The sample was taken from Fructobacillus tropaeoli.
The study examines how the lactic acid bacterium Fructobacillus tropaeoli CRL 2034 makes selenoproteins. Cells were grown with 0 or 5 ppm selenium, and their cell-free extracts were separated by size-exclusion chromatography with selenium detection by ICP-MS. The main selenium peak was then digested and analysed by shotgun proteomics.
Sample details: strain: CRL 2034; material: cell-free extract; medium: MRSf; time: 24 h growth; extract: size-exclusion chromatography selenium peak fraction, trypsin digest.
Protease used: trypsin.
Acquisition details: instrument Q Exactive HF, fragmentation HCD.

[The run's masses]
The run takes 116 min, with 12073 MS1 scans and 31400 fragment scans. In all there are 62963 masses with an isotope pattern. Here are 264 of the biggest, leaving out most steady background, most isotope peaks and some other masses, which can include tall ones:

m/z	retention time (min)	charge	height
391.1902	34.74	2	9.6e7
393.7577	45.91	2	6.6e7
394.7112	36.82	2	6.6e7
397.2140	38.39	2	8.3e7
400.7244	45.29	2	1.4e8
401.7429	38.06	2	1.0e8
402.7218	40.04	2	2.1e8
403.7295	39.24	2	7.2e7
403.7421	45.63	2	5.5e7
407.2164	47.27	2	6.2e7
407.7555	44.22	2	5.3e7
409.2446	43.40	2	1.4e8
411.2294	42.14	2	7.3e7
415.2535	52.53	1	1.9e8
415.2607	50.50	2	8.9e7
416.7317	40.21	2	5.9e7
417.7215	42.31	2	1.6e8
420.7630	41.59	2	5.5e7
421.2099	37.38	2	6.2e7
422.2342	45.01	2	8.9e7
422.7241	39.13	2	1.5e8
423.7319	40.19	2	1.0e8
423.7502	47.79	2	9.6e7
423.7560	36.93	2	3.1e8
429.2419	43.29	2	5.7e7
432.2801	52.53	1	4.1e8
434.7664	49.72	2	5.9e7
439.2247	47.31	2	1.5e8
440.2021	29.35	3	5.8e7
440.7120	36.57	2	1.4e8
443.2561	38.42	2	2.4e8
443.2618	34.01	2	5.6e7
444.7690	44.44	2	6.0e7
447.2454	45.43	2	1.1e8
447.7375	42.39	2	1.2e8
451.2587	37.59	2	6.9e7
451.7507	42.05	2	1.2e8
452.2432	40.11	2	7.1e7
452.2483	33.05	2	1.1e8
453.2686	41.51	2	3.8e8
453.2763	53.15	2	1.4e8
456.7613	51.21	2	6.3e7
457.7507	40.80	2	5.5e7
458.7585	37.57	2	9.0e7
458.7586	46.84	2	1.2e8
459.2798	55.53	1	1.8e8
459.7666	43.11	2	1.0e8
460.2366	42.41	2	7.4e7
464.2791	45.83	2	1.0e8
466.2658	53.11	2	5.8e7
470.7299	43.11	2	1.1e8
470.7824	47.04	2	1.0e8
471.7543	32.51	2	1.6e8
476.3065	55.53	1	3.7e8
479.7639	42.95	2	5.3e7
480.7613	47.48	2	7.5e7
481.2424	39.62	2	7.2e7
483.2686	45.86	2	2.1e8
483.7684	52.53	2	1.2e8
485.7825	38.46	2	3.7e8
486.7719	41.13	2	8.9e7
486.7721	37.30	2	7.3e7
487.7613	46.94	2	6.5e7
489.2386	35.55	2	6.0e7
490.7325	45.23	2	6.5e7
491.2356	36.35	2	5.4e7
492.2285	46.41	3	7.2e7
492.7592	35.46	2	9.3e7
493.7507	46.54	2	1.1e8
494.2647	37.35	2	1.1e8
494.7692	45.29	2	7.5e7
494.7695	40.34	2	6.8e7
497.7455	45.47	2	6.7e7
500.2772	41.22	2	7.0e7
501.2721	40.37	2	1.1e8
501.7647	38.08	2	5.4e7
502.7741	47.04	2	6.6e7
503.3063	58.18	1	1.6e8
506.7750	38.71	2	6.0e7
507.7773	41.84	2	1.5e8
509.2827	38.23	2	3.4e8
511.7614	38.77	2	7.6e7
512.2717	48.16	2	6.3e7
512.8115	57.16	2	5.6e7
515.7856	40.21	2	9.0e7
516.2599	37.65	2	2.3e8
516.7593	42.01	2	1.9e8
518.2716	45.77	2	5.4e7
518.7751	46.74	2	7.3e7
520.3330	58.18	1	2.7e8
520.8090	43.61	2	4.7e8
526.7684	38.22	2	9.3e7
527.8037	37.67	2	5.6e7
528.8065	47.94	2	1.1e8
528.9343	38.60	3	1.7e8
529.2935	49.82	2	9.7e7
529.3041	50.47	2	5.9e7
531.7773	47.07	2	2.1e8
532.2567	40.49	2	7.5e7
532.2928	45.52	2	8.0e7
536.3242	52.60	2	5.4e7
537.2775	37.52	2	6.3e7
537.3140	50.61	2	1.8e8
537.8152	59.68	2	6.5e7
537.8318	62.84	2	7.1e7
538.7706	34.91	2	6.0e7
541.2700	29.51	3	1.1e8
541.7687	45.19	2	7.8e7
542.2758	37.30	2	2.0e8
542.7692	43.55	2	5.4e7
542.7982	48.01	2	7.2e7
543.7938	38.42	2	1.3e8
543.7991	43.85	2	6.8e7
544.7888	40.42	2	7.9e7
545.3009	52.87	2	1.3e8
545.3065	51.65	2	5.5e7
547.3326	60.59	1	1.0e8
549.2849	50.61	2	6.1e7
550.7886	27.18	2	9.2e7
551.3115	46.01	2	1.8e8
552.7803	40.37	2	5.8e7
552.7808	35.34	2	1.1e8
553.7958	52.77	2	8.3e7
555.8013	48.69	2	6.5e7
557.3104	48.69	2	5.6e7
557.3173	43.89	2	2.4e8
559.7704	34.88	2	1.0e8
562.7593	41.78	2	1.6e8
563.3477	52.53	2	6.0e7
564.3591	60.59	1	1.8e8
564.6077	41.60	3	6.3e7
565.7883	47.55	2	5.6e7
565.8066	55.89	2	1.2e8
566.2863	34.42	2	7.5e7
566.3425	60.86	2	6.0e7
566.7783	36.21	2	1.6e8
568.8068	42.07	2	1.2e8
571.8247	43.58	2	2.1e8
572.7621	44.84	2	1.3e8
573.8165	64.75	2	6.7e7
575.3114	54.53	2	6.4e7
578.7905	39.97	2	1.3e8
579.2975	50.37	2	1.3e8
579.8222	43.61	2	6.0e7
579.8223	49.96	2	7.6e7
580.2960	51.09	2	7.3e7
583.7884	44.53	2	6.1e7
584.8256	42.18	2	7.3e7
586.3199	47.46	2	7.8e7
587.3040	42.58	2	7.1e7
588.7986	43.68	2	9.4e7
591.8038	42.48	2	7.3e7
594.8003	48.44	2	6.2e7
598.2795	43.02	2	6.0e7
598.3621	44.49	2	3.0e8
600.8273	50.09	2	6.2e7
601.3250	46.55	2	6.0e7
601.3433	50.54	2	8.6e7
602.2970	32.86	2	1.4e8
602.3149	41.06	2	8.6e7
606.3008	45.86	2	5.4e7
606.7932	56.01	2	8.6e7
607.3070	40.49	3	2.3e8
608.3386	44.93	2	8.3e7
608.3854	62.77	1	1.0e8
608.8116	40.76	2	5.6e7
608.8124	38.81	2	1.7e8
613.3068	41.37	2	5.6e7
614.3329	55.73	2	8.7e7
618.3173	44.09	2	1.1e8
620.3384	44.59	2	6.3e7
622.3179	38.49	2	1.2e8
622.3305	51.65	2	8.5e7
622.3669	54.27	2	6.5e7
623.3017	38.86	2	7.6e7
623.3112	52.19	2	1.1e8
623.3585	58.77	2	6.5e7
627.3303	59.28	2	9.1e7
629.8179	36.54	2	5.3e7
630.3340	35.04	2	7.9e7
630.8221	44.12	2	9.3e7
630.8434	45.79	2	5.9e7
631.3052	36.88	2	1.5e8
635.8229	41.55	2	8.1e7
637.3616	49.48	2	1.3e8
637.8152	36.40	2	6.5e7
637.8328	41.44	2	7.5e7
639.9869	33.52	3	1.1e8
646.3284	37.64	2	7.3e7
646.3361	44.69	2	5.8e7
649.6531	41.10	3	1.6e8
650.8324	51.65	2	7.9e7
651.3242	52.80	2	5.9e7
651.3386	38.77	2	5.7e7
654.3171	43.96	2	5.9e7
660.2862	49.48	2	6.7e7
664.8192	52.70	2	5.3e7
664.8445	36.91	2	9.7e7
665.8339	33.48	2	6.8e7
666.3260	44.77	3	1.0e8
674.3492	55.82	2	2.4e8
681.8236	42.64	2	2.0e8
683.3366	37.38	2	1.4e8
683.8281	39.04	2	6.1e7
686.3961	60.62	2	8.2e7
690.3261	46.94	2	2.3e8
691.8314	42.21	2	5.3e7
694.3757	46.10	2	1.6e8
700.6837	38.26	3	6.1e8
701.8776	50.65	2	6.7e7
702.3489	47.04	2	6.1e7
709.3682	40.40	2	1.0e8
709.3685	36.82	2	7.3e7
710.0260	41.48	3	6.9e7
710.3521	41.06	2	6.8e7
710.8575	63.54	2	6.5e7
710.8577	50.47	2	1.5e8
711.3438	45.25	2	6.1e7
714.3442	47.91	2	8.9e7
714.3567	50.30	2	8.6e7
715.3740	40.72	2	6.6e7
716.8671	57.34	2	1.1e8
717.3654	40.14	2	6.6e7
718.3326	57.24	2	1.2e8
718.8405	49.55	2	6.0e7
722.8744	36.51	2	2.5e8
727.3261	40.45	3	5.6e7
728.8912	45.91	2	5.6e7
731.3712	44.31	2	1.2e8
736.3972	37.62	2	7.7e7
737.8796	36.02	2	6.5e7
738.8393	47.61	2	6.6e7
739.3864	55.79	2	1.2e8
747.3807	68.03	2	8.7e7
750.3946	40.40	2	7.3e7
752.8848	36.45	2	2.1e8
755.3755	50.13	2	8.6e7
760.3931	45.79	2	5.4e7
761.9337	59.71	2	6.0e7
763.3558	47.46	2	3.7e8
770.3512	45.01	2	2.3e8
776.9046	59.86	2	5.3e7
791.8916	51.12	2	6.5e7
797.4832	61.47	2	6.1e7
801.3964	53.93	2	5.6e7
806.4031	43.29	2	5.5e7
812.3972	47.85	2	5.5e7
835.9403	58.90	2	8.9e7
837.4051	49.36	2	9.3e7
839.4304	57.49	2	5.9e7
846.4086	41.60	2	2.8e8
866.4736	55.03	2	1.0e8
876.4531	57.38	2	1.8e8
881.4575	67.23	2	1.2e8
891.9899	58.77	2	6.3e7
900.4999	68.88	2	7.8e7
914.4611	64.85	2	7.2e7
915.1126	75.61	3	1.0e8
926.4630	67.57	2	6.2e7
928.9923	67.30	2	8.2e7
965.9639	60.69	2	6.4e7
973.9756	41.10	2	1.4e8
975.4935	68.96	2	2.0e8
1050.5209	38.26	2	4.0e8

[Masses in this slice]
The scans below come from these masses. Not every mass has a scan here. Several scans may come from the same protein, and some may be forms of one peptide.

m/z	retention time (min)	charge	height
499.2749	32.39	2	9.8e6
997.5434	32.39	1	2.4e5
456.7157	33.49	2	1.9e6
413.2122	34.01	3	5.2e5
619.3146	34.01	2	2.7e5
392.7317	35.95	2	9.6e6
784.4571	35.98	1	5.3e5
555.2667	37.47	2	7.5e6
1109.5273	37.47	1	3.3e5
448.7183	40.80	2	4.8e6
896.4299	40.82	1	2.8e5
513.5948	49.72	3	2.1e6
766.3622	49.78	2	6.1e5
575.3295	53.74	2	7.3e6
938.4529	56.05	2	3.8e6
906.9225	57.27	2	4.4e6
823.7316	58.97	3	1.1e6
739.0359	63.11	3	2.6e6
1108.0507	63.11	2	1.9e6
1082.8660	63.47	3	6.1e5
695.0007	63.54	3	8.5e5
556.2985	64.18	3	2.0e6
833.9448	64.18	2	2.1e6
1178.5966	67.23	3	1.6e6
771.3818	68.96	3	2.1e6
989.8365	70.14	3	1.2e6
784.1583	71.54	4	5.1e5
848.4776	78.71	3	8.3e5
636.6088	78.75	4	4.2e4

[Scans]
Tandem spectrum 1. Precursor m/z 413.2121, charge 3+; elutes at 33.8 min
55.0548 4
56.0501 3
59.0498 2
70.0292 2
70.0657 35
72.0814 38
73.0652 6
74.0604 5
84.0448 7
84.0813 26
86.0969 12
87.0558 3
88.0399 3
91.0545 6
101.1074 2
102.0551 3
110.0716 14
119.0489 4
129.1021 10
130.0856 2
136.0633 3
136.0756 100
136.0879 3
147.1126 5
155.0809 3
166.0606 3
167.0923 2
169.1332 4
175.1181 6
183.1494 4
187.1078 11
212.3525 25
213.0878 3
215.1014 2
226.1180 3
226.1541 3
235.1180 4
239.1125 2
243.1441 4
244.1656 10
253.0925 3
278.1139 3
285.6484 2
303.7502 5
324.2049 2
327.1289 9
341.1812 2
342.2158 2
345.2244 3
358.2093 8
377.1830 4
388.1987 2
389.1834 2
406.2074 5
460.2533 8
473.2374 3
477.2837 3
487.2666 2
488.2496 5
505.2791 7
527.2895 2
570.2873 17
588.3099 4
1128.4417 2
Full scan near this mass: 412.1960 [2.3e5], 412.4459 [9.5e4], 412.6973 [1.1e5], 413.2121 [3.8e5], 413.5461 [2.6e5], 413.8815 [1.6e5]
Peak labels:
- 70.0657: imm(P)
- 72.0814: imm(V)
- 74.0604: y1^2
- 84.0813: imm(K-NH3)
- 87.0558: imm(N)
- 88.0399: imm(D)
- 101.1074: a1
- 129.1021: y1-H2O
- 130.0856: y1-NH3
- 136.0756: imm(Y)
- 147.1126: y1
- 213.0878: internal PD
- 226.1180: b2-NH3
- 226.1541: y2-H2O
- 243.1441: b2
- 244.1656: y2
- 278.1139: internal NY
- 285.6484: y5^2
- 327.1289: internal PDN
- 341.1812: y3-NH3
- 358.2093: y3
- 377.1830: internal NYV
- 388.1987: b3-H2O
- 389.1834: b3-NH3
- 406.2074: b3
- 473.2374: y4
- 477.2837: a4
- 487.2666: b4-H2O
- 488.2496: b4-NH3
- 505.2791: b4
- 570.2873: y5
Sequences that fit:
#1 KNYVYPDNPK, probability 99%

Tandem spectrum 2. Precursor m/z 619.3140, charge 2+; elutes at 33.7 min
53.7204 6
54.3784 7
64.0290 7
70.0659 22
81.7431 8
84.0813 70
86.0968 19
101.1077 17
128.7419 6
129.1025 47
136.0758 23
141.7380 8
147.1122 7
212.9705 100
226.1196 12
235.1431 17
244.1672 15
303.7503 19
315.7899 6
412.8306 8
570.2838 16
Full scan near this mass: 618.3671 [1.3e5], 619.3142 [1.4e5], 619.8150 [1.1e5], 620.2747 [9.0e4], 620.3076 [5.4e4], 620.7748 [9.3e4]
Same neutral mass as scan 1, at another charge and at about the same time. Shared peaks include scan 1's y1, y2 and y5.
Peak labels:
- 70.0659: imm(P)
- 84.0813: imm(K-NH3)
- 101.1077: a1
- 129.1025: y1-H2O
- 136.0758: imm(Y)
- 147.1122: y1
- 226.1196: b2-NH3
- 244.1672: y2
- 570.2838: y5
Sequences that fit:
#1 KNYVYPDNPK, probability 90%

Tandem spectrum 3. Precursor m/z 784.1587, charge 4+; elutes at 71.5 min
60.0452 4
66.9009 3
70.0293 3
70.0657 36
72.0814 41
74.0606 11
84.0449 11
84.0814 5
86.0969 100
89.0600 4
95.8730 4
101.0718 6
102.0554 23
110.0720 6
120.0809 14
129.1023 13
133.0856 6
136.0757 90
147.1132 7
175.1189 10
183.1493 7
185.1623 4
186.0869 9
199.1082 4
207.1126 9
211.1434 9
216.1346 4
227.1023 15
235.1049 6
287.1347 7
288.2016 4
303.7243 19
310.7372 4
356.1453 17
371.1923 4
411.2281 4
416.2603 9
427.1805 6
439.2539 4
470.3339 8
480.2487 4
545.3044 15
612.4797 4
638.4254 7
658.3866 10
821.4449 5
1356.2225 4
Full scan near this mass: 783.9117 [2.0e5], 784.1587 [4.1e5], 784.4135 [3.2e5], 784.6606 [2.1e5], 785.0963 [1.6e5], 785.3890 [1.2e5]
Peak labels:
- 60.0452: imm(S)
- 70.0657: imm(P)
- 72.0814: imm(V)
- 74.0606: imm(T)
- 84.0449: imm(E-H2O)
- 84.0814: imm(K-NH3)
- 86.0969: imm(L/I)
- 101.0718: a1
- 102.0554: imm(E)
- 136.0757: imm(Y)
- 175.1189: y1
- 183.1493: internal PL-CO
- 186.0869: b2
- 199.1082: internal TP
- 207.1126: internal AY-CO
- 211.1434: internal PL
- 216.1346: internal SK
- 227.1023: internal PE
- 235.1049: internal AY
- 287.1347: b3
- 288.2016: y2
- 356.1453: internal PEE
- 371.1923: internal LEQ
- 411.2281: y6^2
- 416.2603: y3
- 427.1805: internal PEEA
- 439.2539: internal PLVE
- 480.2487: b5-NH3
- 545.3044: y4
- 658.3866: y5
- 821.4449: y6
Sequences that fit:
#1 QGTPLVEIVSKPDLSSPEEAYAYLEQLR picked at isotope +1, probability 90%

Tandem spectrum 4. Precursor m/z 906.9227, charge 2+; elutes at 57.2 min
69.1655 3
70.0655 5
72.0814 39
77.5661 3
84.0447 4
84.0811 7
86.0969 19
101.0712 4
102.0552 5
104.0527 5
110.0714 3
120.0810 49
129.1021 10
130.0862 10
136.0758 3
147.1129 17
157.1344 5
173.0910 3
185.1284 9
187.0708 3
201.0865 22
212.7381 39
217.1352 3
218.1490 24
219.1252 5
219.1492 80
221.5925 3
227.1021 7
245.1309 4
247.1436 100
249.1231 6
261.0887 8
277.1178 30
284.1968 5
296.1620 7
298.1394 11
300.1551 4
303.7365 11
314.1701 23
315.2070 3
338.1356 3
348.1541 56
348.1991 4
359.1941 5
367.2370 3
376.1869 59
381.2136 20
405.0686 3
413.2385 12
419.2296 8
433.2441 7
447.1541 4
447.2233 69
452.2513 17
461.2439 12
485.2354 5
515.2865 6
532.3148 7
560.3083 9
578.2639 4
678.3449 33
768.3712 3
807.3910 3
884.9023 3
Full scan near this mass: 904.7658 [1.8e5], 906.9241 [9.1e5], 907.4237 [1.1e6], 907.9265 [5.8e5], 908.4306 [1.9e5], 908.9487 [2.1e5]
Peak labels:
- 70.0655: imm(P)
- 72.0814: imm(V)
- 84.0447: imm(E-H2O)
- 84.0811: imm(K-NH3)
- 86.0969: imm(L/I)
- 102.0552: imm(E)
- 104.0527: imm(M)
- 120.0810: imm(F)
- 129.1021: y1-H2O
- 130.0862: y1-NH3
- 136.0758: imm(Y)
- 147.1129: y1
- 157.1344: internal AI-CO
- 173.0910: internal EA-CO
- 185.1284: internal AI
- 187.0708: internal EG
- 201.0865: internal EA
- 217.1352: internal IM-CO
- 218.1490: y2
- 219.1492: a2
- 227.1021: internal EP
- 245.1309: internal IM
- 247.1436: b2
- 249.1231: internal FE-CO
- 261.0887: internal ME
- 277.1178: internal FE
- 296.1620: internal EAI-H2O
- 298.1394: internal PEA
- 314.1701: internal EAI
- 348.1541: internal FEA
- 376.1869: b3
- 381.2136: y3
- 419.2296: a4
- 447.1541: internal MEGE
- 447.2233: b4
- 452.2513: y4
- 532.3148: a5
- 560.3083: b5
- 678.3449: y6
- 807.3910: y7
Sequences that fit:
#1 VFEAIMEGEEPEAYAK, probability 99%

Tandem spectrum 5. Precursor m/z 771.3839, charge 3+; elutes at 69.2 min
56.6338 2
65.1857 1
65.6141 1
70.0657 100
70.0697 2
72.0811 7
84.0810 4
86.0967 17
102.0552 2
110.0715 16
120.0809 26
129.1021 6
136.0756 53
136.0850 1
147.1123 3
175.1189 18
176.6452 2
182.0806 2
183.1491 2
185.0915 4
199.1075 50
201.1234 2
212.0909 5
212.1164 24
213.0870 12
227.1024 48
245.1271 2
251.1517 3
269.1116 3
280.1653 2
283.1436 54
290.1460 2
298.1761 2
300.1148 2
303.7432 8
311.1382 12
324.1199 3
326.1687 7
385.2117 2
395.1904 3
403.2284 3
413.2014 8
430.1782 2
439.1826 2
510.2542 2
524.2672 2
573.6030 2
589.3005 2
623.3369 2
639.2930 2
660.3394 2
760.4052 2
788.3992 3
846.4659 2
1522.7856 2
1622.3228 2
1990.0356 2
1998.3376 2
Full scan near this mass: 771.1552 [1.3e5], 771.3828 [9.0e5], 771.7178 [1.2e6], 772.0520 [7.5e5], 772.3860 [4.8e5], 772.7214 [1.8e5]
Peak labels:
- 70.0657: imm(P)
- 86.0967: imm(L/I)
- 102.0552: imm(E)
- 110.0715: imm(H)
- 120.0809: imm(F)
- 136.0756: imm(Y)
- 175.1189: y1
- 185.0915: internal SP
- 199.1075: internal PE-CO
- 201.1234: internal LS
- 213.0870: internal PD
- 227.1024: internal PE
- 245.1271: internal FP
- 251.1517: internal IH
- 280.1653: internal LSP-H2O
- 283.1436: a2
- 290.1460: y2
- 298.1761: internal LSP
- 311.1382: b2
- 326.1687: internal PDL
- 403.2284: y3
- 413.2014: internal PDLS
- 439.1826: internal PEPD
- 510.2542: internal PDLSP
- 589.3005: y4
- 623.3369: internal PDLSPI
- 639.2930: internal PEPDLS
- 660.3394: y5
- 788.3992: y6
Sequences that fit:
#1 YFPEPDLSPIHIDQAWIDR, probability 90%

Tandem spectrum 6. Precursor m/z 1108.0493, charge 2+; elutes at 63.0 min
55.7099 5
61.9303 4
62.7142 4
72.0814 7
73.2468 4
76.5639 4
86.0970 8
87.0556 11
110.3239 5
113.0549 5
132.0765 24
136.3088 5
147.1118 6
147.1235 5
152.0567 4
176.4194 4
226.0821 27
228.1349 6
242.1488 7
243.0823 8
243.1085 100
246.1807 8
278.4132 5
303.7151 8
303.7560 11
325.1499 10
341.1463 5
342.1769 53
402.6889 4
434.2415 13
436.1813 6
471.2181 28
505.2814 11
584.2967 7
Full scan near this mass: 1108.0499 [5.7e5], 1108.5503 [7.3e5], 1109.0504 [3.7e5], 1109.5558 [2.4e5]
Peak labels:
- 72.0814: imm(V)
- 86.0970: imm(L/I)
- 87.0556: a1
- 147.1118: y1
- 226.0821: b2-NH3
- 228.1349: internal QV
- 242.1488: internal LQ
- 243.1085: b2
- 246.1807: y2
- 325.1499: b3-NH3
- 341.1463: internal PEN
- 342.1769: b3
- 434.2415: y4
- 471.2181: b4
- 505.2814: y5
- 584.2967: b5
Sequences that fit:
#1 NQVELQDTDLTPENLAGMVK, probability 90%

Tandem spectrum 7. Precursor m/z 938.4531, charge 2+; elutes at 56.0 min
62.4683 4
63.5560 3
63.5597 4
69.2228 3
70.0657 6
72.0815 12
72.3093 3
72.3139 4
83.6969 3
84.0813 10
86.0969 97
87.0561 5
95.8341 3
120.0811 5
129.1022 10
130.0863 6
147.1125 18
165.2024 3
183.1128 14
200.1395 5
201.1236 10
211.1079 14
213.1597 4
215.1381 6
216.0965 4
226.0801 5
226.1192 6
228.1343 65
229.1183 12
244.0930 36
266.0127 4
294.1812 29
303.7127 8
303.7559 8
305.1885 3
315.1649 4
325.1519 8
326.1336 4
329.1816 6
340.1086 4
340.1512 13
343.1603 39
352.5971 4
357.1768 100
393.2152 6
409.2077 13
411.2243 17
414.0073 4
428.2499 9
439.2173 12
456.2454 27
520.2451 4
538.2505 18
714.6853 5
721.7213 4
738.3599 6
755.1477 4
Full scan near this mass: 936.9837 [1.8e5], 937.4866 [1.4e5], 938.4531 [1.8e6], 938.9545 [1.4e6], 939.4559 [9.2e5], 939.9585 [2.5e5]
Peak labels:
- 70.0657: imm(P)
- 72.0815: imm(V)
- 84.0813: imm(K-NH3)
- 86.0969: imm(L/I)
- 87.0561: imm(N)
- 120.0811: imm(F)
- 129.1022: y1-H2O
- 130.0863: y1-NH3
- 147.1125: y1
- 183.1128: internal SI-H2O
- 200.1395: a2
- 201.1236: internal SI
- 211.1079: b2-NH3
- 213.1597: internal VL
- 216.0965: internal QS
- 226.0801: internal NE-H2O
- 226.1192: internal PQ
- 228.1343: b2
- 229.1183: internal EV
- 244.0930: internal NE
- 294.1812: y2
- 325.1519: internal NEV-H2O
- 329.1816: a3
- 340.1512: b3-NH3
- 343.1603: internal NEV
- 357.1768: b3
- 409.2077: y3
- 428.2499: a4
- 439.2173: b4-NH3
- 456.2454: b4
- 520.2451: y4-H2O
- 538.2505: y4
- 738.3599: y6
Sequences that fit:
#1 INEVLDDNPQSIEDFK, probability 99%

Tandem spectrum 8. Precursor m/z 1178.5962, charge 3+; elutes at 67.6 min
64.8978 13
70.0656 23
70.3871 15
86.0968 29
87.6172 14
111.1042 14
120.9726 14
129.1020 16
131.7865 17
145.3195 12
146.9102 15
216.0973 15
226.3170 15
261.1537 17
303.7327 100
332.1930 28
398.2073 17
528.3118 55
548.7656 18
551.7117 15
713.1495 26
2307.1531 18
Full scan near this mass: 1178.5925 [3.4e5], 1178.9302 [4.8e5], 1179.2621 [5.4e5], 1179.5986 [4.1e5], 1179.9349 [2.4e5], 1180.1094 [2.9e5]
Peak labels:
- 70.0656: imm(P)
- 86.0968: imm(L/I)
- 129.1020: y1-H2O
- 261.1537: y2
- 332.1930: y3
- 528.3118: y5
Sequences that fit:
#1 LLSPSPVHYGDAPNENTNVIDWGYPGVLPVANK, probability 60%

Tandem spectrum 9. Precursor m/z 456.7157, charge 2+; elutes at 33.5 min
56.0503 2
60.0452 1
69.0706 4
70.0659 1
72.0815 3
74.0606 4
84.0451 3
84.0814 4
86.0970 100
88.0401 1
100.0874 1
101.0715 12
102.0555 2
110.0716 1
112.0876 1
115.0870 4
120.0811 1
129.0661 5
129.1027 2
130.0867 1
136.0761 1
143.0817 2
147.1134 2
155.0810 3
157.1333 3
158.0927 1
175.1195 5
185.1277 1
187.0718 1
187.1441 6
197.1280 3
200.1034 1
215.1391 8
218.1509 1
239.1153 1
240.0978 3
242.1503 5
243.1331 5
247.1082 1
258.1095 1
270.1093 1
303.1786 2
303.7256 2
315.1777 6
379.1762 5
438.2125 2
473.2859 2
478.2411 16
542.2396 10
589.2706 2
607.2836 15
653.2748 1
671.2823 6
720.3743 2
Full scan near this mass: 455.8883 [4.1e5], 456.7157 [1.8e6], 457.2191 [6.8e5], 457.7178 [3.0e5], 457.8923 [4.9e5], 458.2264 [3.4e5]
Peak labels:
- 84.0451: imm(E-H2O)
- 86.0970: imm(L/I)
- 101.0715: a2
- 102.0555: imm(E)
- 112.0876: imm(R-NH3)
- 129.0661: b2
- 136.0761: imm(Y)
- 157.1333: internal AI-CO
- 158.0927: y1-NH3
- 175.1195: y1
- 185.1277: internal AI
- 215.1391: internal IE-CO
- 242.1503: b3
- 243.1331: internal IE
- 315.1777: y3-CH4SO
- 379.1762: y3
- 478.2411: y4-CH4SO
- 542.2396: y4
- 607.2836: y5-CH4SO
- 653.2748: y5-H2O
- 671.2823: y5
Sequences that fit:
#1 GAIEYGM(ox)R, probability 99%

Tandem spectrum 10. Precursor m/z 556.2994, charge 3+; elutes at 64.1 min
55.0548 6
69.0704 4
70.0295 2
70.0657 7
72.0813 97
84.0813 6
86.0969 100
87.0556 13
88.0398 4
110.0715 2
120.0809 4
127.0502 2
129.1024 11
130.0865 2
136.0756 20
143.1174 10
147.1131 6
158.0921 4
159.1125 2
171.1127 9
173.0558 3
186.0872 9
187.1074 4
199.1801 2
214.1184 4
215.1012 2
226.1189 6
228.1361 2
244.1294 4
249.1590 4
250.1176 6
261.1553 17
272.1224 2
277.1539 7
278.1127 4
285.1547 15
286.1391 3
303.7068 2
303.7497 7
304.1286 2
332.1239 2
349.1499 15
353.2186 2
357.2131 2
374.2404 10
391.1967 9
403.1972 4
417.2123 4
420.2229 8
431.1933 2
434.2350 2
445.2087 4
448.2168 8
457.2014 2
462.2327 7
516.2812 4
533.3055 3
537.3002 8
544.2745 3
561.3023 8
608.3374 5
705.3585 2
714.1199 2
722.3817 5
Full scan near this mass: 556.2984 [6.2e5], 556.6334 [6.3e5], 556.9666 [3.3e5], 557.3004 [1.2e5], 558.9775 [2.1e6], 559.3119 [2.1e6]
Peak labels:
- 72.0813: imm(V)
- 84.0813: imm(K-NH3)
- 86.0969: imm(L/I)
- 87.0556: imm(N)
- 88.0398: imm(D)
- 129.1024: y1-H2O
- 130.0865: y1-NH3
- 136.0756: imm(Y)
- 143.1174: a2
- 147.1131: y1
- 158.0921: internal AN-CO
- 171.1127: b2
- 173.0558: internal GD
- 186.0872: internal AN
- 187.1074: internal DV-CO
- 214.1184: internal VN
- 215.1012: internal DV
- 228.1361: internal LN
- 244.1294: y2-NH3
- 249.1590: internal YL-CO
- 250.1176: internal NY-CO
- 261.1553: y2
- 272.1224: internal GDV
- 277.1539: internal YL
- 278.1127: internal NY
- 285.1547: b3
- 286.1391: internal IGD
- 349.1499: internal ANY
- 357.2131: y3-NH3
- 374.2404: y3
- 391.1967: internal NYL
- 420.2229: a4
- 431.1933: b4-NH3
- 448.2168: b4
- 462.2327: internal ANYL
- 533.3055: a5
- 537.3002: y4
- 544.2745: b5-NH3
- 561.3023: b5
- 608.3374: y5
- 705.3585: y6-NH3
- 722.3817: y6
Sequences that fit:
#1 VANYLIGDVNAYLNK, probability 99%

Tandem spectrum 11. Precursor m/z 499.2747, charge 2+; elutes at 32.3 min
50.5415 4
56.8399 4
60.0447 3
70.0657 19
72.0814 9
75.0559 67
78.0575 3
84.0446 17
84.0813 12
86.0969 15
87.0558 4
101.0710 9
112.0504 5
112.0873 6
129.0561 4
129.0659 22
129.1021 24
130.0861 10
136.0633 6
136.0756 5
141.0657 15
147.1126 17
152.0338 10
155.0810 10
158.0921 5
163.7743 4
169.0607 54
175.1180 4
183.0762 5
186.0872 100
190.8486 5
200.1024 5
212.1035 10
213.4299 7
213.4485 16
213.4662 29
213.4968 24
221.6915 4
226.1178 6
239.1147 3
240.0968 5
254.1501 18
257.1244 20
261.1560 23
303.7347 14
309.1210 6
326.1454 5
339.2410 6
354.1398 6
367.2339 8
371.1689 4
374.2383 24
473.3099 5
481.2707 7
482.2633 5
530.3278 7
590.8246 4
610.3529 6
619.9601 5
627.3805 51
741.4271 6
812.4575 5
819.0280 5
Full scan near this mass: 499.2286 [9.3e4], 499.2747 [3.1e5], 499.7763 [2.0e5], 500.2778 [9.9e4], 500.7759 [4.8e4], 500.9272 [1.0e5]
Peak labels:
- 70.0657: imm(P)
- 72.0814: imm(V)
- 84.0446: imm(Q-NH3)
- 84.0813: imm(K-NH3)
- 86.0969: imm(L/I)
- 87.0558: imm(N)
- 101.0710: imm(Q)
- 129.1021: y1-H2O
- 130.0861: y1-NH3
- 147.1126: y1
- 155.0810: internal PG
- 158.0921: a2
- 169.0607: b2-NH3
- 186.0872: b2
- 200.1024: internal QA
- 212.1035: internal NP
- 239.1147: b3-H2O
- 240.0968: b3-NH3
- 254.1501: internal PGV
- 257.1244: b3
- 261.1560: y2
- 354.1398: b4-NH3
- 367.2339: internal PGVL
- 371.1689: b4
- 374.2383: y3
- 473.3099: y4
- 530.3278: y5
- 610.3529: y6-NH3
- 627.3805: y6
- 741.4271: y7
- 812.4575: y8
Sequences that fit:
#1 GQANPGVLNK, probability 99%

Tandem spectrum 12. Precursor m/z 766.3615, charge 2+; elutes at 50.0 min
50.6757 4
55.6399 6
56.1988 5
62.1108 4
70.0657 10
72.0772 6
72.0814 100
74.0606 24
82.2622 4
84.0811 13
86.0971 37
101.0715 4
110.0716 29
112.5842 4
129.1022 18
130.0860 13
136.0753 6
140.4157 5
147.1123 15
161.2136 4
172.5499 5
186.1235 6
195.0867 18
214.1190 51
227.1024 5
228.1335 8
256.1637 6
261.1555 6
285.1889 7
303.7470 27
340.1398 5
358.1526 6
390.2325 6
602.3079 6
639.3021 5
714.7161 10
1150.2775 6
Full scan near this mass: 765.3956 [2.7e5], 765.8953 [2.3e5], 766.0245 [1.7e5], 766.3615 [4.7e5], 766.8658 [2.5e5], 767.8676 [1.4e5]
Peak labels:
- 70.0657: imm(P)
- 72.0814: imm(V)
- 84.0811: imm(K-NH3)
- 86.0971: imm(L/I)
- 110.0716: imm(H)
- 129.1022: y1-H2O
- 130.0860: y1-NH3
- 136.0753: imm(Y)
- 147.1123: y1
- 186.1235: internal VN-CO
- 195.0867: b2
- 214.1190: internal VN
- 340.1398: b3-H2O
- 358.1526: b3
- 390.2325: y4
- 602.3079: y6
Sequences that fit:
#1 HGYLDVNMPDGSVK, probability 90%

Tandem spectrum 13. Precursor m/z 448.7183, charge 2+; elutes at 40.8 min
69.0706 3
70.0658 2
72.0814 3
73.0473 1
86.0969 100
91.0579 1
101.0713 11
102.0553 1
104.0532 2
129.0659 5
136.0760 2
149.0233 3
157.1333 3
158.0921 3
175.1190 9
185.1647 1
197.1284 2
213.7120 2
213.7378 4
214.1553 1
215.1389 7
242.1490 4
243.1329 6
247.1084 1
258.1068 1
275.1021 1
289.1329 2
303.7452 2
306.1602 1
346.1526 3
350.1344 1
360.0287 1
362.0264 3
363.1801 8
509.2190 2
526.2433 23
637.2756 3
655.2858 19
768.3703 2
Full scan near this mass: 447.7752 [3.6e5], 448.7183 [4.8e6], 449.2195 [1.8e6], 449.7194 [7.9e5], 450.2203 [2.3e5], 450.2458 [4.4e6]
Compared with scan 9, this peptide measures about 15.99 Da lighter. Recurring here: scan 9's b2, b3 and y1. Shifted by that mass: that scan's y3 to 363.1801, y4 to 526.2433, y5 to 655.2858.
Peak labels:
- 86.0969: imm(L/I)
- 101.0713: a2
- 102.0553: imm(E)
- 104.0532: imm(M)
- 129.0659: b2
- 136.0760: imm(Y)
- 158.0921: y1-NH3
- 175.1190: y1
- 214.1553: a3
- 215.1389: internal IE-CO
- 242.1490: b3
- 243.1329: internal IE
- 289.1329: y2-NH3
- 306.1602: y2
- 346.1526: y3-NH3
- 350.1344: internal EYG
- 363.1801: y3
- 509.2190: y4-NH3
- 526.2433: y4
- 637.2756: y5-H2O
- 655.2858: y5
- 768.3703: y6
Sequences that fit:
#1 GAIEYGMR, probability 99%

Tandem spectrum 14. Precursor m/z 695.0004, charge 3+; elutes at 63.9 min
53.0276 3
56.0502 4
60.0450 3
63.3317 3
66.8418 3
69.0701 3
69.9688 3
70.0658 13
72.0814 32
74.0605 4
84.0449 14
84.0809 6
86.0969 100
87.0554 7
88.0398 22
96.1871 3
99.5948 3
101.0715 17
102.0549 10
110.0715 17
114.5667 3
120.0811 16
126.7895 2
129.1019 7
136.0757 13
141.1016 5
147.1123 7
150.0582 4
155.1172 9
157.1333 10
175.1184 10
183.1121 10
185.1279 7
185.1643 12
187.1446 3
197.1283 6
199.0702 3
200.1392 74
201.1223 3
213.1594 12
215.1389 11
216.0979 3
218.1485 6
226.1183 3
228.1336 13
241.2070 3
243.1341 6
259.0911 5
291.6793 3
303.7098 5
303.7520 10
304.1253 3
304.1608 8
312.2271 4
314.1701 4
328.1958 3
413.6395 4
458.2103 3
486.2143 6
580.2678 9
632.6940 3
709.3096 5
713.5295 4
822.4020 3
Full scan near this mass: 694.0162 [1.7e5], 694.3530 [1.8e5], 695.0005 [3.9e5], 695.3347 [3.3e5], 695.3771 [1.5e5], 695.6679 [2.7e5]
Peak labels:
- 60.0450: imm(S)
- 72.0814: imm(V)
- 84.0449: imm(E-H2O)
- 86.0969: imm(L/I)
- 87.0554: a1
- 101.0715: imm(Q)
- 102.0549: imm(E)
- 110.0715: imm(H)
- 120.0811: imm(F)
- 136.0757: imm(Y)
- 157.1333: internal AL-CO
- 175.1184: y1
- 185.1279: internal AL
- 200.1392: a2
- 215.1389: internal LE-CO
- 216.0979: internal QS
- 228.1336: b2
- 243.1341: internal LE
- 259.0911: internal EE
- 304.1608: y2
- 314.1701: internal ALE
- 580.2678: y4
- 709.3096: y5
- 822.4020: y6
Sequences that fit:
#1 NINSFHYVQSALEFEER, probability 90%

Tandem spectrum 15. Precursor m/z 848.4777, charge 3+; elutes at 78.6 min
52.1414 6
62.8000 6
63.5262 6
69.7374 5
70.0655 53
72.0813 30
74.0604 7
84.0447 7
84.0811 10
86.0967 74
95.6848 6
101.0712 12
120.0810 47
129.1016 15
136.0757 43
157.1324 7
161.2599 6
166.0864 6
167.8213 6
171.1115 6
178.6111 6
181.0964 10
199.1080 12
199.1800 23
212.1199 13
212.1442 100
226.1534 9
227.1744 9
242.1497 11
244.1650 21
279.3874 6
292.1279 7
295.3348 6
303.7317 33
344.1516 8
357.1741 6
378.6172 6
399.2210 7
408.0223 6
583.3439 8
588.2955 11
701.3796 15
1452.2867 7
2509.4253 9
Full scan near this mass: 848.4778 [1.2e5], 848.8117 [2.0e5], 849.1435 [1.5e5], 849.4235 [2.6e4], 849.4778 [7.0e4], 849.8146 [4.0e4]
Peak labels:
- 70.0655: imm(P)
- 72.0813: imm(V)
- 74.0604: y1^2
- 84.0447: imm(E-H2O)
- 84.0811: imm(K-NH3)
- 86.0967: imm(L/I)
- 101.0712: imm(Q)
- 120.0810: imm(F)
- 129.1016: y1-H2O
- 136.0757: imm(Y)
- 171.1115: internal VA
- 181.0964: internal PT-H2O
- 199.1080: internal PT
- 199.1800: a2
- 226.1534: y2-H2O
- 227.1744: b2
- 242.1497: internal GAL
- 244.1650: y2
- 292.1279: internal YQ
- 357.1741: internal LEN
- 399.2210: y7-NH3^2
- 583.3439: b6
- 588.2955: y5
- 701.3796: y6
Sequences that fit:
#1 LLEGVAVGALFPTYQAVILENTPK, probability 90%

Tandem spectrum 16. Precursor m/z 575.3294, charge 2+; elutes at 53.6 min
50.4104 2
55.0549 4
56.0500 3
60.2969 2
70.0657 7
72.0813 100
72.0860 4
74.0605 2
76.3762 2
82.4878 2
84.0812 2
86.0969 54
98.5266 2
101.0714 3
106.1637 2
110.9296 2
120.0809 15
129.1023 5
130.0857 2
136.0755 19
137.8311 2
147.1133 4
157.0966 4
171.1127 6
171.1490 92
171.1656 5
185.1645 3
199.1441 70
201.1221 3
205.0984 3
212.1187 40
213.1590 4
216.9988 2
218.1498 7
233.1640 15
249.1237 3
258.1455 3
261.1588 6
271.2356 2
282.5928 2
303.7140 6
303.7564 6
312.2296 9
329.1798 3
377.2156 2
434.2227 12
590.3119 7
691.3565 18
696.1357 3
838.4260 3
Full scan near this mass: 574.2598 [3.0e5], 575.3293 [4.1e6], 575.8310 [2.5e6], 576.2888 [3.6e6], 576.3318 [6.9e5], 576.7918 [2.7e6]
Peak labels:
- 72.0813: imm(V)
- 74.0605: imm(T)
- 84.0812: imm(K-NH3)
- 86.0969: imm(L/I)
- 120.0809: imm(F)
- 129.1023: y1-H2O
- 130.0857: y1-NH3
- 147.1133: y1
- 157.0966: internal GV
- 171.1490: a2
- 185.1645: internal VL-CO
- 199.1441: b2
- 201.1221: y2-NH3
- 213.1590: internal VL
- 218.1498: y2
- 233.1640: internal LF-CO
- 249.1237: internal FT
- 258.1455: y5-H2O^2
- 261.1588: internal LF
- 312.2296: b3
- 329.1798: y3-H2O
- 434.2227: y4
- 590.3119: y6
- 691.3565: y7
- 838.4260: y8
Sequences that fit:
#1 VVLFTGVSEAK, probability 99%

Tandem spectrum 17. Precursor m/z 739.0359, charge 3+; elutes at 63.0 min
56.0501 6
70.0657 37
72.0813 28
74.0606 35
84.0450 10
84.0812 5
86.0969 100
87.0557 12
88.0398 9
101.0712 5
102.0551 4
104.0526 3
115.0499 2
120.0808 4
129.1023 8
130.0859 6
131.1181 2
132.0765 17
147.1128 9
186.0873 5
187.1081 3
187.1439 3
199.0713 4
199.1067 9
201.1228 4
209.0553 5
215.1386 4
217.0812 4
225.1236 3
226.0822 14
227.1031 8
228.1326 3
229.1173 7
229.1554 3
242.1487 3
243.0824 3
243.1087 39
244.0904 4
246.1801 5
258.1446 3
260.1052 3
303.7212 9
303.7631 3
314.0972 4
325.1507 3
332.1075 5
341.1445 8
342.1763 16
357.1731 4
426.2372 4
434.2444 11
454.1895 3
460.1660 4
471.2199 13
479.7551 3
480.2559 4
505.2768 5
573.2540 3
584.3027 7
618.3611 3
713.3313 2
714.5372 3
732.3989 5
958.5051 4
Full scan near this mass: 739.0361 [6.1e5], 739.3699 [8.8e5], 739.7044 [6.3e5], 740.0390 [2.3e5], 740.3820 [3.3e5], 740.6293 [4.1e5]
Same neutral mass as scan 6, in a different charge state and at about the same time. The peaks in common include that scan's b2, b3, b4, b5, y1, y2, y4 and y5.
Peak labels:
- 70.0657: imm(P)
- 72.0813: imm(V)
- 74.0606: y1^2
- 84.0450: imm(E-H2O)
- 84.0812: imm(K-NH3)
- 86.0969: imm(L/I)
- 87.0557: a1
- 88.0398: imm(D)
- 101.0712: imm(Q)
- 102.0551: imm(E)
- 104.0526: imm(M)
- 129.1023: y1-H2O
- 130.0859: y1-NH3
- 147.1128: y1
- 187.1439: internal LT-CO
- 199.0713: internal DT-H2O
- 199.1067: internal TP
- 201.1228: internal VE-CO
- 215.1386: internal LT
- 217.0812: internal DT
- 226.0822: b2-NH3
- 227.1031: internal PE
- 228.1326: internal QV
- 229.1173: internal VE
- 229.1554: y2-NH3
- 242.1487: internal LQ
- 243.1087: b2
- 244.0904: internal QD
- 246.1801: y2
- 260.1052: internal AGM
- 314.0972: internal DTD-H2O
- 325.1507: b3-NH3
- 332.1075: internal DTD
- 341.1445: internal PEN
- 342.1763: b3
- 434.2444: y4
- 454.1895: b4-NH3
- 460.1660: internal QDTD
- 471.2199: b4
- 479.7551: y9^2
- 480.2559: y9^2 13C
- 505.2768: y5
- 584.3027: b5
- 618.3611: y6
- 732.3989: y7
- 958.5051: y9
Sequences that fit:
#1 NQVELQDTDLTPENLAGMVK, probability 99%

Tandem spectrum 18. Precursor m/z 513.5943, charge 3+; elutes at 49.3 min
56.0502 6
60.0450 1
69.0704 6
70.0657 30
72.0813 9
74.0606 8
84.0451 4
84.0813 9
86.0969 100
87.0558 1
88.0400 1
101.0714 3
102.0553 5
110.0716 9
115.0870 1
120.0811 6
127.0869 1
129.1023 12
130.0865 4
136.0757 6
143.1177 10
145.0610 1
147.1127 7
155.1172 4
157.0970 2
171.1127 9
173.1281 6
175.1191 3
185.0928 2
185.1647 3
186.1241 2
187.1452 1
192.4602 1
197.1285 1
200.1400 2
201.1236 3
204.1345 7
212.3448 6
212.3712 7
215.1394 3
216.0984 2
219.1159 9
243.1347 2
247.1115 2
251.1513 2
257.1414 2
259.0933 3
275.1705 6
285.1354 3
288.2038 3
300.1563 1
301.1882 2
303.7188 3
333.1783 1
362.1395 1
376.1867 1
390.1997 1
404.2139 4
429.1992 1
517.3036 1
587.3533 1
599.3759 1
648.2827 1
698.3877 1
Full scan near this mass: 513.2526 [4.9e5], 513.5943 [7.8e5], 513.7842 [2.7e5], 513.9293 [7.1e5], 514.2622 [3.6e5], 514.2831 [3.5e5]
Peak labels:
- 72.0813: imm(V)
- 74.0606: y1^2
- 84.0451: imm(E-H2O)
- 84.0813: imm(K-NH3)
- 86.0969: imm(L/I)
- 88.0400: imm(D)
- 102.0553: imm(E)
- 110.0716: imm(H)
- 129.1023: y1-H2O
- 130.0865: y1-NH3
- 143.1177: a2
- 147.1127: y1
- 171.1127: b2
- 186.1241: y2-H2O
- 204.1345: y2
- 215.1394: internal IE-CO
- 243.1347: internal IE
- 251.1513: internal LH
- 259.0933: internal EE
- 275.1705: y3
- 300.1563: internal GIE
- 390.1997: y4
- 429.1992: internal GIEE
- 648.2827: y6
Sequences that fit:
#1 IGIEELHVEEDAGK, probability 90%

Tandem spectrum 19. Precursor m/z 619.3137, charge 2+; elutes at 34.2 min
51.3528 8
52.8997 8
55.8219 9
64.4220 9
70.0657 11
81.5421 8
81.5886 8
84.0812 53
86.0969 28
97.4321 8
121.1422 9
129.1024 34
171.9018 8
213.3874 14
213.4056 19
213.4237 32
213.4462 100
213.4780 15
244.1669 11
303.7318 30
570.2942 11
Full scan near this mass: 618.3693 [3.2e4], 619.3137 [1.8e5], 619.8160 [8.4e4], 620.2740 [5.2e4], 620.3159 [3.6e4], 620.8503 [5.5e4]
Peak labels:
- 70.0657: imm(P)
- 84.0812: imm(K-NH3)
- 129.1024: y1-H2O
- 244.1669: y2
- 570.2942: y5
Sequences that fit:
#1 KNYVYPDNPK, probability 60%

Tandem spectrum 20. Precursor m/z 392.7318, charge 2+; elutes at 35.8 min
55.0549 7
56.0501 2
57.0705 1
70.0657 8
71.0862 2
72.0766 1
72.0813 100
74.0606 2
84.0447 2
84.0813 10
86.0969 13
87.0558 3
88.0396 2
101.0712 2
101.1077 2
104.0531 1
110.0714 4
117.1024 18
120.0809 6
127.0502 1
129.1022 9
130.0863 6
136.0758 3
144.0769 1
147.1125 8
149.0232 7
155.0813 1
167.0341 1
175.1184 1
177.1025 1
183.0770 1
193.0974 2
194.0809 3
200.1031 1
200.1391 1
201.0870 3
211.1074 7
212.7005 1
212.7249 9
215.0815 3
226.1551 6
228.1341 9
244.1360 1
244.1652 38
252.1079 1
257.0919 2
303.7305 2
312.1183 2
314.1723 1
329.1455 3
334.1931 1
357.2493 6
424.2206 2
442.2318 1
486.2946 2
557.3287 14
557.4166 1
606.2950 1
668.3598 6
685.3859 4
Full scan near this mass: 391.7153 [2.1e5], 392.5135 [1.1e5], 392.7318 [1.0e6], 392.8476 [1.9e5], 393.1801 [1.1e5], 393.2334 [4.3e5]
Peak labels:
- 70.0657: imm(P)
- 72.0813: imm(V)
- 84.0447: imm(E-H2O)
- 84.0813: imm(K-NH3)
- 86.0969: imm(L/I)
- 101.0712: imm(Q)
- 101.1077: imm(K)
- 129.1022: y1-H2O
- 130.0863: y1-NH3
- 147.1125: y1
- 183.0770: internal AE-H2O
- 200.1031: internal QA
- 200.1391: a2
- 201.0870: internal AE
- 211.1074: b2-NH3
- 226.1551: y2-H2O
- 228.1341: b2
- 244.1652: y2
- 314.1723: internal AEL
- 329.1455: internal QAE
- 334.1931: y6-H2O^2
- 357.2493: y3
- 442.2318: internal QAEL
- 486.2946: y4
- 557.3287: y5
- 668.3598: y6-NH3
- 685.3859: y6
Sequences that fit:
#1 VQAELPK, probability 99%

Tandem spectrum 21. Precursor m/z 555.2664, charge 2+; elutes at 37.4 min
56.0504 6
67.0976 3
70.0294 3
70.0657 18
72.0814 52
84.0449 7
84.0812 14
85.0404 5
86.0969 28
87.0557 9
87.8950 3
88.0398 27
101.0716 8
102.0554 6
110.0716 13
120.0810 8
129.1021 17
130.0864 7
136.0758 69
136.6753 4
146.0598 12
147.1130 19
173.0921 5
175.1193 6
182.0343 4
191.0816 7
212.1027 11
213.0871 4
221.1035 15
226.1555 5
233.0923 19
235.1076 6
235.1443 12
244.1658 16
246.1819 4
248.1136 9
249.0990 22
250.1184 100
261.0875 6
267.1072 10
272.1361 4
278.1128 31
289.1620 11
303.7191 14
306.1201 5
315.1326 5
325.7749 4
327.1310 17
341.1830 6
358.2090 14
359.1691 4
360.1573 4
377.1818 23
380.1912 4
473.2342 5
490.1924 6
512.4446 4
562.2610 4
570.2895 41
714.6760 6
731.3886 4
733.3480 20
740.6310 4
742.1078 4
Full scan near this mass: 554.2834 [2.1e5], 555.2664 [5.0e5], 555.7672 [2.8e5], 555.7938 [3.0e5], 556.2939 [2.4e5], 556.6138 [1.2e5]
Compared with scan 2, this peptide measures about 128.10 Da lighter. Recurring here: scan 2's y1, y2 and y5.
Peak labels:
- 70.0657: imm(P)
- 72.0814: imm(V)
- 84.0812: imm(K-NH3)
- 87.0557: a1
- 88.0398: imm(D)
- 129.1021: y1-H2O
- 130.0864: y1-NH3
- 136.0758: imm(Y)
- 147.1130: y1
- 212.1027: internal NP
- 213.0871: internal PD
- 226.1555: y2-H2O
- 244.1658: y2
- 250.1184: a2
- 261.0875: b2-NH3
- 278.1128: b2
- 327.1310: internal PDN
- 341.1830: y3-NH3
- 358.2090: y3
- 359.1691: b3-H2O
- 360.1573: b3-NH3
- 377.1818: b3
- 473.2342: y4
- 490.1924: internal YPDN
- 570.2895: y5
- 733.3480: y6
Sequences that fit:
#1 NYVYPDNPK, probability 99%

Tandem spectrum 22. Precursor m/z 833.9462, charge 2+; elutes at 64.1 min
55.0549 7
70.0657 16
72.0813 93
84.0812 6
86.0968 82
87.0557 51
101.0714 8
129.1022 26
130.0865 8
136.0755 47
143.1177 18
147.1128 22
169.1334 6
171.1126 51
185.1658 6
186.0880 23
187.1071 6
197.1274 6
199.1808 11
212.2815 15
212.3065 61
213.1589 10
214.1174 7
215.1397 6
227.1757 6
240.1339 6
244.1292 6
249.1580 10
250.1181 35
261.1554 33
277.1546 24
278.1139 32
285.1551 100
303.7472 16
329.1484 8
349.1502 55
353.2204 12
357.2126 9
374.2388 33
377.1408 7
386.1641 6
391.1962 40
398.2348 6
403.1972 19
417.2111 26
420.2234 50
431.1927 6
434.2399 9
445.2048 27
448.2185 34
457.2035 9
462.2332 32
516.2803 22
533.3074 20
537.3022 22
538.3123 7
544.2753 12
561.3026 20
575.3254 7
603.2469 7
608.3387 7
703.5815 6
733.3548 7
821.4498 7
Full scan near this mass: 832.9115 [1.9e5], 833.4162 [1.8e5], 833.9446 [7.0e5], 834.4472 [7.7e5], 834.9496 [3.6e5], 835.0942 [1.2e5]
Same neutral mass as scan 10, at another charge and at about the same time. Shared peaks include scan 10's b3, b4, b5, y1, y2, y3, y4 and y5.
Peak labels:
- 72.0813: imm(V)
- 84.0812: imm(K-NH3)
- 86.0968: imm(L/I)
- 87.0557: imm(N)
- 129.1022: y1-H2O
- 130.0865: y1-NH3
- 136.0755: imm(Y)
- 143.1177: a2
- 147.1128: y1
- 171.1126: b2
- 186.0880: internal AN
- 199.1808: internal LI-CO
- 214.1174: internal VN
- 227.1757: internal LI
- 244.1292: y2-NH3
- 249.1580: internal YL-CO
- 250.1181: internal NY-CO
- 261.1554: y2
- 277.1546: internal YL
- 278.1139: internal NY
- 285.1551: b3
- 349.1502: internal ANY
- 357.2126: y3-NH3
- 374.2388: y3
- 386.1641: internal GDVN
- 391.1962: internal NYL
- 420.2234: a4
- 431.1927: b4-NH3
- 448.2185: b4
- 462.2332: internal ANYL
- 533.3074: a5
- 537.3022: y4
- 544.2753: b5-NH3
- 561.3026: b5
- 608.3387: y5
- 821.4498: y7
Sequences that fit:
#1 VANYLIGDVNAYLNK, probability 99%

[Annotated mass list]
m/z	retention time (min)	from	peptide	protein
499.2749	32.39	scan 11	GQANPGVLNK	gatB
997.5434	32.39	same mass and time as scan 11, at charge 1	GQANPGVLNK	gatB
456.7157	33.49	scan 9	GAIEYGM(ox)R	gatB
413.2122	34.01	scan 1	KNYVYPDNPK	gatB
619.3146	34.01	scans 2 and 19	KNYVYPDNPK	gatB
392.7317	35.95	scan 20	VQAELPK	gatB
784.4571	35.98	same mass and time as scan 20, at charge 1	VQAELPK	gatB
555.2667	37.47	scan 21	NYVYPDNPK	gatB
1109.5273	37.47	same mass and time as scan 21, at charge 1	NYVYPDNPK	gatB
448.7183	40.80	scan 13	GAIEYGMR	gatB
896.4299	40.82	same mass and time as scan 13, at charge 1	GAIEYGMR	gatB
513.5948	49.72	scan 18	IGIEELHVEEDAGK	gatB
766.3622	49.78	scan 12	HGYLDVNMPDGSVK	gatB
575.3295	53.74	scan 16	VVLFTGVSEAK	gatB
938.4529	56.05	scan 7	INEVLDDNPQSIEDFK	gatB
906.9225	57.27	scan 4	VFEAIMEGEEPEAYAK	gatB
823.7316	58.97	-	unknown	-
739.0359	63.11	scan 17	NQVELQDTDLTPENLAGMVK	gatB
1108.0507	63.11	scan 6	NQVELQDTDLTPENLAGMVK	gatB
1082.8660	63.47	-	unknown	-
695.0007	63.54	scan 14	NINSFHYVQSALEFEER	gatB
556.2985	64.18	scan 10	VANYLIGDVNAYLNK	gatB
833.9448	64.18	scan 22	VANYLIGDVNAYLNK	gatB
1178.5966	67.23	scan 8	LLSPSPVHYGDAPNENTNVIDWGYPGVLPVANK (uncertain)	gatB, if the peptide is right
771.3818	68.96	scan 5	YFPEPDLSPIHIDQAWIDR	gatB
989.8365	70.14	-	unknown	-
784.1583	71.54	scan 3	QGTPLVEIVSKPDLSSPEEAYAYLEQLR picked at isotope +1	gatB
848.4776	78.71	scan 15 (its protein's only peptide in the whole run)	LLEGVAVGALFPTYQAVILENTPK	Multidrug transport protein (A0A3F3GYS8) (rests on one peptide)
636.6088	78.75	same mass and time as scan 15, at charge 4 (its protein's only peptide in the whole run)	LLEGVAVGALFPTYQAVILENTPK	Multidrug transport protein (A0A3F3GYS8) (rests on one peptide)

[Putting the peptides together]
- Scans 1, 2, 3, 4, 5, 6, 7, 9, 10, 11, 12, 13, 14, 16, 17, 18, 20, 21 and 22: 15 peptides of Aspartyl/glutamyl-tRNA(Asn/Gln) amidotransferase subunit B (gatB, A0A3F3HES4). These scans cover residues 57-64, 82-91, 105-118, 120-133, 149-176, 178-188, 218-234, 274-299, 349-383, 398-413, 430-445 and 465-474 of its 483 residues. Scans 8 and 19 may belong here too.